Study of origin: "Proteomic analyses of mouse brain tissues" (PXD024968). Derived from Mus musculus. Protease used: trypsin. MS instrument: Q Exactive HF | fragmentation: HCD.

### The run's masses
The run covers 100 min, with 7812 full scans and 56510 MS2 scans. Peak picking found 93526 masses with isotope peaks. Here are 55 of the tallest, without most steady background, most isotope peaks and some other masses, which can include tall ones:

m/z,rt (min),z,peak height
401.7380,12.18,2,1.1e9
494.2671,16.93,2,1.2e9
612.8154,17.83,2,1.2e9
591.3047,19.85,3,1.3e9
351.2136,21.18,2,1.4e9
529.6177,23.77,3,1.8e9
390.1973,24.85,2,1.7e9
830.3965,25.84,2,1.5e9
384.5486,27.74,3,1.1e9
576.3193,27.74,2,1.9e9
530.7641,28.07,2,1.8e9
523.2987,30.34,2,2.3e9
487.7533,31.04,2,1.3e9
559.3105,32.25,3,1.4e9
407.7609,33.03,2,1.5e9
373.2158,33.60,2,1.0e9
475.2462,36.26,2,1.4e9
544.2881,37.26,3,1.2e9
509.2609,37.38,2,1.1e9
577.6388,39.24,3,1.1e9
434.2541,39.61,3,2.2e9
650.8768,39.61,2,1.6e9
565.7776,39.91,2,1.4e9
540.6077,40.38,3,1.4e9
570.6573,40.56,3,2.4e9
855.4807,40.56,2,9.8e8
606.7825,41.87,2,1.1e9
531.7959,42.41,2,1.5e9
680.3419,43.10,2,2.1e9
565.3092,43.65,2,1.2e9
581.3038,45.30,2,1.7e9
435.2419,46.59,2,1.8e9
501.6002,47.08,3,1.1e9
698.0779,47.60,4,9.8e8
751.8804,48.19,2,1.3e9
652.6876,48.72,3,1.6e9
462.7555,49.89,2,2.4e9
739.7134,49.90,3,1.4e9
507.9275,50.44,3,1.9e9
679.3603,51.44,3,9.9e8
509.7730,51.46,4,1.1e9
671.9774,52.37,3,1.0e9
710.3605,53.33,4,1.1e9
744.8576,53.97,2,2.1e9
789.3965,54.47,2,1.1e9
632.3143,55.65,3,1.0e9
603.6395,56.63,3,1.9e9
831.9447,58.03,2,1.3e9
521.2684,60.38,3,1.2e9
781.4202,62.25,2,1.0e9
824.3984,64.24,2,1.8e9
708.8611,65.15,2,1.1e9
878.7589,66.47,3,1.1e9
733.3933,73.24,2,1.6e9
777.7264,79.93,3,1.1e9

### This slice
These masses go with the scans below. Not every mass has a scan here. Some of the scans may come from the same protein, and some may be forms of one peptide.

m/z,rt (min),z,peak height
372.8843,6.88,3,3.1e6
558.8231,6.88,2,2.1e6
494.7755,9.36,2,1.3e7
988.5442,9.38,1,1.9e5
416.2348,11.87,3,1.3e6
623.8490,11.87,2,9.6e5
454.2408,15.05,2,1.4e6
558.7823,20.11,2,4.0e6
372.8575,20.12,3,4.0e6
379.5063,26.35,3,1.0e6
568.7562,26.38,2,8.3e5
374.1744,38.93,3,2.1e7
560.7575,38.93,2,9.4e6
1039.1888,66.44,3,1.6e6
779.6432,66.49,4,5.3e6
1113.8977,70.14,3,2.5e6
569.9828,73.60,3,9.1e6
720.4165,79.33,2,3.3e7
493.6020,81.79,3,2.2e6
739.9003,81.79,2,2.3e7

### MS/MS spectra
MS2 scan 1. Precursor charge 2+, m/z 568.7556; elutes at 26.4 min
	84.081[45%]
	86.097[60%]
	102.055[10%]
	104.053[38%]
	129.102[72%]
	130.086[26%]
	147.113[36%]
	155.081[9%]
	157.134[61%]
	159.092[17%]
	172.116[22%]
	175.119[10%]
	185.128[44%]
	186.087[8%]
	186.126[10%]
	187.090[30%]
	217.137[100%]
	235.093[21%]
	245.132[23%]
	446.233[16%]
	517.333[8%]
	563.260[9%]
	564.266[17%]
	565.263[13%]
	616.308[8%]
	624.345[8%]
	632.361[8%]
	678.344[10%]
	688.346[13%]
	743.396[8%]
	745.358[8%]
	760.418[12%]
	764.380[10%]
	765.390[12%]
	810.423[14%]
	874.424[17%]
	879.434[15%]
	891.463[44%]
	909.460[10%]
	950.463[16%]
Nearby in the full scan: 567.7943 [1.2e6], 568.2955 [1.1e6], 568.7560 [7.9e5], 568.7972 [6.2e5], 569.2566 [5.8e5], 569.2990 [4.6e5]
Sequence: MMWSM(ox)HVAK
Certainty: 90%
Protein: Nebulin (Neb, A0A571BF58)
What each peak is:
147.113 y_1
688.346 y_6
874.424 y_7
129.102 y_1-H2O
130.086 y_1-NH3
624.345 y_6-CH4SO
810.423 y_7-CH4SO
235.093 a_2
84.081 Imm-K-NH3
104.053 Imm-M
159.092 Imm-W

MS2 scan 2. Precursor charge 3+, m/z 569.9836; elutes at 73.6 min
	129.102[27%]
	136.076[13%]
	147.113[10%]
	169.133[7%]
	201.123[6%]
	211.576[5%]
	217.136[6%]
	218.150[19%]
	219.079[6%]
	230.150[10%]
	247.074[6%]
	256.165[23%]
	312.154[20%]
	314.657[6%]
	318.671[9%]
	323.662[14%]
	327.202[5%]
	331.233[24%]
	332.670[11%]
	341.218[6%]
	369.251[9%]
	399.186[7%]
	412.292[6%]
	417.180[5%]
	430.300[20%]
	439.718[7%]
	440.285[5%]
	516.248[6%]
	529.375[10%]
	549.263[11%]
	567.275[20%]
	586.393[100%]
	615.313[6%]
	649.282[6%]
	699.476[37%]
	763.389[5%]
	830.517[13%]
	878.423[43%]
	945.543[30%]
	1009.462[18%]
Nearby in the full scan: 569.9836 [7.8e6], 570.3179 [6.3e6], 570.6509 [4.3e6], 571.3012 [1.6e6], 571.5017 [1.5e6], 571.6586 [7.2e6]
Sequence: TKYSSPVDMLGVVLAK
Certainty: 99%
Protein: Nebulin (Neb, A0A571BF58)
What each peak is:
147.113 y_1
218.150 y_2
331.233 y_3
430.300 y_4
529.375 y_5
586.393 y_6
699.476 y_7
830.517 y_8
945.543 y_9
230.150 b_2
567.275 b_5
332.670 b_6++
763.389 b_7
878.423 b_8
439.718 b_8++
1009.462 b_9
129.102 y_1-H2O
201.123 y_2-NH3
412.292 y_4-H2O
549.263 b_5-H2O
323.662 b_6-H2O++
219.079 int(DM-CO)
247.074 int(DM)
256.165 int(GVV)
312.154 int(PVD)
369.251 int(LGVV)
399.186 int(SPVD)
417.180 int(DMLG)
136.076 Imm-Y

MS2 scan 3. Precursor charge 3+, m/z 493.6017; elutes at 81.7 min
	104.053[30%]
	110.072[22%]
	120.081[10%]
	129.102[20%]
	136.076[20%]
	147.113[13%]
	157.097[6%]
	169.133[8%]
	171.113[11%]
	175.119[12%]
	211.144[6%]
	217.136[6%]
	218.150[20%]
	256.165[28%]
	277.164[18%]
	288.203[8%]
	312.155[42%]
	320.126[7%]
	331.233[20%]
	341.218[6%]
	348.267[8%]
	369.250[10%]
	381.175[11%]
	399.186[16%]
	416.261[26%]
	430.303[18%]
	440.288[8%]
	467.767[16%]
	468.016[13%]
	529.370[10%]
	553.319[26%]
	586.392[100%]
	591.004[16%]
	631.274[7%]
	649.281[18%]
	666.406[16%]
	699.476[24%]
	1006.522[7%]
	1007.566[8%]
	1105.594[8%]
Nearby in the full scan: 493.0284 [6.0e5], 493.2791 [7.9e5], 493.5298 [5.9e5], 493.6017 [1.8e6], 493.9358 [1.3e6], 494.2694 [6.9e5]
Against scan 2, this peptide measures about 229.15 Da lighter. Shared peaks include that scan's y_1, y_2, y_3, y_4, y_5, y_6 and y_7. Moved by the same mass: scan 2's b_8 to 649.281 (b_6 here).
Sequence: YSSPVDMLGVVLAK
Certainty: 99%
Protein: Nebulin (Neb, A0A571BF58)
What each peak is:
147.113 y_1
218.150 y_2
331.233 y_3
430.303 y_4
529.370 y_5
586.392 y_6
699.476 y_7
649.281 b_6
129.102 y_1-H2O
320.126 b_3-H2O
631.274 b_6-H2O
157.097 int(GV)
171.113 int(LG)
256.165 int(GVV)
312.155 int(PVD)
369.250 int(LGVV)
399.186 int(SPVD)
104.053 Imm-M
136.076 Imm-Y

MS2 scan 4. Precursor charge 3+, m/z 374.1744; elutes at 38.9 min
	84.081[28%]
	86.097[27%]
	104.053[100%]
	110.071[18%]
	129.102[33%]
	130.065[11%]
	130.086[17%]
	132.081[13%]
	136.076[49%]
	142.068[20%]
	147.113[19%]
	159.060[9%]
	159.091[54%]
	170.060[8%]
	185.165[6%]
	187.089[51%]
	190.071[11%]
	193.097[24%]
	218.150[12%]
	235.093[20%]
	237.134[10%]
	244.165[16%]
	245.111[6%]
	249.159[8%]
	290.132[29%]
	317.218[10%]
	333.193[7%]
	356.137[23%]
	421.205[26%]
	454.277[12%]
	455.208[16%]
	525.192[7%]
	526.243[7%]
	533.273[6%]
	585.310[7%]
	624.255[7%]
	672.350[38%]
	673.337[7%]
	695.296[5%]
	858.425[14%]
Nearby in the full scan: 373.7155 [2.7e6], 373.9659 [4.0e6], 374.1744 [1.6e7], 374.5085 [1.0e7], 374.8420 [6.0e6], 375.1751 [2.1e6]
Relative to scan 1, the neutral mass is about 16.00 Da lighter. The peaks in common include that scan's y_1. Shifted by that mass: scan 1's y_6 to 672.350, y_7 to 858.425.
Sequence: MMWSMHVAK
Certainty: 99%
Protein: Nebulin (Neb, A0A571BF58)
What each peak is:
147.113 y_1
218.150 y_2
317.218 y_3
454.277 y_4
672.350 y_6
858.425 y_7
129.102 y_1-H2O
130.086 y_1-NH3
421.205 y_7-NH3++
235.093 a_2
237.134 int(HV)
356.137 int(SMH)
455.208 int(SMHV)
84.081 Imm-K-NH3
104.053 Imm-M
110.071 Imm-H
159.091 Imm-W

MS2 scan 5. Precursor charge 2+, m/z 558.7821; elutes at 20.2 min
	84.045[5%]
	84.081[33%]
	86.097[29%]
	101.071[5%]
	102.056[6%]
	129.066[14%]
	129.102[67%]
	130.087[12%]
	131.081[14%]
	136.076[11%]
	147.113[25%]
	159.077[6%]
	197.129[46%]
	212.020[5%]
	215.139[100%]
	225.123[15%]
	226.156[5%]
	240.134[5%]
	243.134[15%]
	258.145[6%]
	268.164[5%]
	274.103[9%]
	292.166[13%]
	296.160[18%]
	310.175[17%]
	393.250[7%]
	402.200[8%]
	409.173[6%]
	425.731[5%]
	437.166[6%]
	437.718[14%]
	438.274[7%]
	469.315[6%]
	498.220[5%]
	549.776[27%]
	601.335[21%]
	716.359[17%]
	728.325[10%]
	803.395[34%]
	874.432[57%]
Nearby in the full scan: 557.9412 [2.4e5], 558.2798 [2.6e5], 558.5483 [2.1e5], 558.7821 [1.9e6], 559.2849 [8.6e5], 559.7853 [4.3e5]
Sequence: EIASDYKYK
Certainty: 99%
Protein: Nebulin (Neb, A0A571BF58)
What each peak is:
147.113 y_1
310.175 y_2
438.274 y_3
601.335 y_4
716.359 y_5
803.395 y_6
402.200 y_6++
874.432 y_7
437.718 y_7++
243.134 b_2
129.102 y_1-H2O
130.087 y_1-NH3
292.166 y_2-H2O
225.123 b_2-H2O
296.160 b_3-H2O
498.220 b_5-H2O
102.056 a_1
215.139 a_2
549.776 precursor-H2O++
131.081 int(AS-CO)
159.077 int(AS)
274.103 int(ASD)
437.166 int(ASDY)
84.045 Imm-E-H2O
84.081 Imm-K-NH3
86.097 Imm-L/I
136.076 Imm-Y

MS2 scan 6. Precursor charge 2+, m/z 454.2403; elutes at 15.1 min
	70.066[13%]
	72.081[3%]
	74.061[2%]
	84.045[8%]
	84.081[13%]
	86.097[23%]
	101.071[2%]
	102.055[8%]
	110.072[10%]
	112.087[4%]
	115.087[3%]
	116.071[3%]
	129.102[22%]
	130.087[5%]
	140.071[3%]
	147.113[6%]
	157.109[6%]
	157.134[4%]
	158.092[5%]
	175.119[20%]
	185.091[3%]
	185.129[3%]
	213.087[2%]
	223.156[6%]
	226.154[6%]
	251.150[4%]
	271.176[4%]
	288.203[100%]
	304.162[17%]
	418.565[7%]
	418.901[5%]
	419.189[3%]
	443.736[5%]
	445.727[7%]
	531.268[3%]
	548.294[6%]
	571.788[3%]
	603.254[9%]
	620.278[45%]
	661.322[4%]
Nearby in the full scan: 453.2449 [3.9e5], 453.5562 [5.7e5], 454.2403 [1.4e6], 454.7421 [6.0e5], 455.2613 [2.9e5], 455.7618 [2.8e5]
Sequence: RQGYDLR
Certainty: 90%
Protein: Nebulin (Neb, A0A571BF58)
What each peak is:
175.119 y_1
288.203 y_2
620.278 b_5
157.109 y_1-H2O
158.092 y_1-NH3
271.176 y_2-NH3
548.294 y_4-H2O
603.254 b_5-NH3
445.727 precursor-NH3++
84.045 Imm-Q-NH3
86.097 Imm-L/I
101.071 Imm-Q
112.087 Imm-R-NH3

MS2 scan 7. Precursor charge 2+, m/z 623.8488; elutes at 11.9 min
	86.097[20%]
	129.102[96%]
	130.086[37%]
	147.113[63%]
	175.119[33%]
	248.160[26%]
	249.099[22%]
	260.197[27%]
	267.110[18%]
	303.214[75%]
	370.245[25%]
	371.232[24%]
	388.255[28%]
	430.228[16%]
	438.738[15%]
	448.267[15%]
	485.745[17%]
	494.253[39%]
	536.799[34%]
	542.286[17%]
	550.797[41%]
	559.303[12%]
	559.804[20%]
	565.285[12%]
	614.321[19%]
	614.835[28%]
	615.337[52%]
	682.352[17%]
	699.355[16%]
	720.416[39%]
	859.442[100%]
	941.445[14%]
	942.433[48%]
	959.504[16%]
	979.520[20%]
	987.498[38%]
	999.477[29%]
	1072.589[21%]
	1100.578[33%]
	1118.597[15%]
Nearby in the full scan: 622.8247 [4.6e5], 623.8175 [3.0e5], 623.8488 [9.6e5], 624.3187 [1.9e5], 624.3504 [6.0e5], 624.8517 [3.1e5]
Sequence: KYRQPADQLK
Certainty: 99%
Protein: Nebulin (Neb, A0A571BF58)
What each peak is:
147.113 y_1
260.197 y_2
388.255 y_3
1118.597 y_9
559.804 y_9++
448.267 b_3
859.442 b_7
430.228 b_7++
987.498 b_8
494.253 b_8++
1100.578 b_9
550.797 b_9++
129.102 y_1-H2O
130.086 y_1-NH3
370.245 y_3-H2O
371.232 y_3-NH3
559.303 b_4-NH3
485.745 b_8-NH3++
542.286 b_9-NH3++
959.504 a_8
1072.589 a_9
615.337 precursor-NH3++
86.097 Imm-L/I

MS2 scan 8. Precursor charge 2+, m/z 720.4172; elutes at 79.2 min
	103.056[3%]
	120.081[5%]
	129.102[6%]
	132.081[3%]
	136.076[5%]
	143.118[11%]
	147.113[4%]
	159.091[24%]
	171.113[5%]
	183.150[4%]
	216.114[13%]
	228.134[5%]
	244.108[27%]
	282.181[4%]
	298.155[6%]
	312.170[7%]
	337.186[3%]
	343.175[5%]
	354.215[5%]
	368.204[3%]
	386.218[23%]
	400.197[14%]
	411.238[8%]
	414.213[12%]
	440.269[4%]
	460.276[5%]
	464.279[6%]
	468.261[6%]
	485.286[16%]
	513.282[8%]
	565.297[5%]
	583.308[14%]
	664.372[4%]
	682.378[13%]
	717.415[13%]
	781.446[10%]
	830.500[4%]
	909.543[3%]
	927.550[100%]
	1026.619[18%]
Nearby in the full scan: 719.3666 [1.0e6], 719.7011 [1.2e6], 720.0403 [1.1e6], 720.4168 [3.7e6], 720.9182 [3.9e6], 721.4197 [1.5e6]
Sequence: GIGWVPIGSLDVVK
Certainty: 99%
Protein: Nebulin (Neb, A0A571BF58)
What each peak is:
147.113 y_1
460.276 y_4
717.415 y_7
830.500 y_8
927.550 y_9
464.279 y_9++
1026.619 y_10
171.113 b_2
228.134 b_3
414.213 b_4
513.282 b_5
129.102 y_1-H2O
909.543 y_9-H2O
143.118 a_2
386.218 a_4
485.286 a_5
216.114 int(GW-CO)
244.108 int(GW)
343.175 int(GWV)
583.308 int(PIGSLD)
159.091 Imm-W

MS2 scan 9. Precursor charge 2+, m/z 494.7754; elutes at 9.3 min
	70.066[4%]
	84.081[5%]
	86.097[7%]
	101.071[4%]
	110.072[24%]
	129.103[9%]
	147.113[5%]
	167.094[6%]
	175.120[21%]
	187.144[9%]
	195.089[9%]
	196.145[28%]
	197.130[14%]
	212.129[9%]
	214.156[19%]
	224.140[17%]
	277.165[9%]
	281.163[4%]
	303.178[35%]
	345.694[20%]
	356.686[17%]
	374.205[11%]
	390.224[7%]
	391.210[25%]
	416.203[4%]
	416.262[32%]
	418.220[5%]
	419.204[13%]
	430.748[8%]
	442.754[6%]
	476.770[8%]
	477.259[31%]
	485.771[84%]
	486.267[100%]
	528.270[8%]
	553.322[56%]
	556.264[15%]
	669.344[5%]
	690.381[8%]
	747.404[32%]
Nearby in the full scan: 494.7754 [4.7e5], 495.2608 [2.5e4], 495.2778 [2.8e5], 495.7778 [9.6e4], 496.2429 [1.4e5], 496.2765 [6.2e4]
Sequence: QLGHHIGAR
Certainty: 99%
Protein: Nebulin (Neb, A0A571BF58)
What each peak is:
175.120 y_1
303.178 y_3
416.262 y_4
553.322 y_5
277.165 y_5++
690.381 y_6
345.694 y_6++
747.404 y_7
374.205 y_7++
430.748 y_8++
224.140 b_2-H2O
281.163 b_3-H2O
418.220 b_4-H2O
419.204 b_4-NH3
556.264 b_5-NH3
669.344 b_6-NH3
101.071 a_1
214.156 a_2
485.771 precursor-H2O++
486.267 precursor-NH3++
167.094 int(GH-CO)
195.089 int(GH)
86.097 Imm-L/I
110.072 Imm-H

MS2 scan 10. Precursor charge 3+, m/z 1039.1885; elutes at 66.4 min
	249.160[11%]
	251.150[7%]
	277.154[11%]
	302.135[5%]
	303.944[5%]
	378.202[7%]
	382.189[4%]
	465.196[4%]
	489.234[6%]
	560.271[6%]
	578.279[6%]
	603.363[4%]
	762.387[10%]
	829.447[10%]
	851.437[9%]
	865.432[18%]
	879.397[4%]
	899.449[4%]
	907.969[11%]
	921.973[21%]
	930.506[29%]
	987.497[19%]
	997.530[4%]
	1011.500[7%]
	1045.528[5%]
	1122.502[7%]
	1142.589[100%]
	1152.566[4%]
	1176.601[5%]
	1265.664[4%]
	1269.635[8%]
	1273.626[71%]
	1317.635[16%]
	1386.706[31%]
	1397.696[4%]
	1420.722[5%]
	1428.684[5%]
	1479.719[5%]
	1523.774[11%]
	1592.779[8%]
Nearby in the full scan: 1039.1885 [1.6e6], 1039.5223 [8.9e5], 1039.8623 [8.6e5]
Sequence: LYTEAWDKDKTQIHIMPDTPEIMLAR
Certainty: 99%
Protein: Nebulin (Neb, A0A571BF58)
What each peak is:
603.363 y_5
829.447 y_7
930.506 y_8
1045.528 y_9
1142.589 y_10
1273.626 y_11
1386.706 y_12
1523.774 y_13
762.387 y_13++
997.530 y_17++
1176.601 y_20++
1269.635 y_21++
277.154 b_2
378.202 b_3
578.279 b_5
879.397 b_7
1122.502 b_9
1479.719 b_12
1592.779 b_13
865.432 b_14++
921.973 b_15++
987.497 b_16++
489.234 b_4-H2O
560.271 b_5-H2O
249.160 a_2
251.150 int(IH)
302.135 int(TEA)
382.189 int(HIM)
465.196 int(YTEA)

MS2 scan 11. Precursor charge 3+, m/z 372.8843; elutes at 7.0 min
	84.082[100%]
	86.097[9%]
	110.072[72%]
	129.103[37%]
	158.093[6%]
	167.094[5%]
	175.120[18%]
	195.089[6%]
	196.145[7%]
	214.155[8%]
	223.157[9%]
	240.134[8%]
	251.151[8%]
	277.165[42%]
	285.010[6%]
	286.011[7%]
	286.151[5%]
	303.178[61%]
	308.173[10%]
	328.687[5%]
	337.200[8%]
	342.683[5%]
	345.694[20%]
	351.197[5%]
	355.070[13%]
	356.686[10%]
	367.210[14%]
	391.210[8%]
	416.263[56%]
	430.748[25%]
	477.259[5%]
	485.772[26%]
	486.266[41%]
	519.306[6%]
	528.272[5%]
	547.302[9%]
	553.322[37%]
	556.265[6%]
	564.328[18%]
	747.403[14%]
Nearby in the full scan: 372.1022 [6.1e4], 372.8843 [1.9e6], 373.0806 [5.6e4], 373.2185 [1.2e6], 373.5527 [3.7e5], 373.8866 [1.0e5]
Relative to scan 9, this peptide measures about 128.09 Da heavier. Recurring here: scan 9's y_1, y_3, y_4, y_5, y_5++, y_6++, y_7 and y_8++.
Sequence: KQLGHHIGAR
Certainty: 99%
Protein: Nebulin (Neb, A0A571BF58)
What each peak is:
175.120 y_1
303.178 y_3
416.263 y_4
553.322 y_5
277.165 y_5++
345.694 y_6++
747.403 y_7
430.748 y_8++
564.328 b_5
351.197 b_6++
158.093 y_1-NH3
286.151 y_3-NH3
486.266 y_9-NH3++
240.134 b_2-NH3
547.302 b_5-NH3
342.683 b_6-NH3++
367.210 precursor-NH3+++
167.094 int(GH-CO)
195.089 int(GH)
223.157 int(HI-CO)
251.151 int(HI)
308.173 int(LGH)
84.082 Imm-K-NH3
86.097 Imm-L/I
110.072 Imm-H

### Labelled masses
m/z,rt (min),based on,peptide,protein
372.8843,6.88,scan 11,KQLGHHIGAR,Neb
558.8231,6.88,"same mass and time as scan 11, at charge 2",KQLGHHIGAR,Neb
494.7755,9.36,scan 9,QLGHHIGAR,Neb
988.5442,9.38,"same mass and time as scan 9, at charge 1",QLGHHIGAR,Neb
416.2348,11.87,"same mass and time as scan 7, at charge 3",KYRQPADQLK,Neb
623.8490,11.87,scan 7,KYRQPADQLK,Neb
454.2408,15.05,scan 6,RQGYDLR,Neb
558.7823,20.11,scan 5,EIASDYKYK,Neb
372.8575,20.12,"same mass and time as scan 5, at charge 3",EIASDYKYK,Neb
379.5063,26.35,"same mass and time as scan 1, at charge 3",MMWSM(ox)HVAK,Neb
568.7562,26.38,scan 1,MMWSM(ox)HVAK,Neb
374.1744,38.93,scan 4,MMWSMHVAK,Neb
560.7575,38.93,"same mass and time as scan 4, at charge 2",MMWSMHVAK,Neb
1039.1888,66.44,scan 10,LYTEAWDKDKTQIHIMPDTPEIMLAR,Neb
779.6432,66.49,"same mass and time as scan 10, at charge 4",LYTEAWDKDKTQIHIMPDTPEIMLAR,Neb
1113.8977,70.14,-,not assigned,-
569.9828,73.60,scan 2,TKYSSPVDMLGVVLAK,Neb
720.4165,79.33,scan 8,GIGWVPIGSLDVVK,Neb
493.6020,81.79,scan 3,YSSPVDMLGVVLAK,Neb
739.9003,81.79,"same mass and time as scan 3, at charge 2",YSSPVDMLGVVLAK,Neb

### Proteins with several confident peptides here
- Scans 1, 2, 3, 4, 5, 6, 7, 8, 9, 10 and 11: 10 peptides of Nebulin (Neb, A0A571BF58). These scans cover residues 2552-2561, 2569-2577, 2593-2608, 2960-2985, 3145-3158, 3734-3740, 3754-3762 and 3899-3908 of its 7523 residues.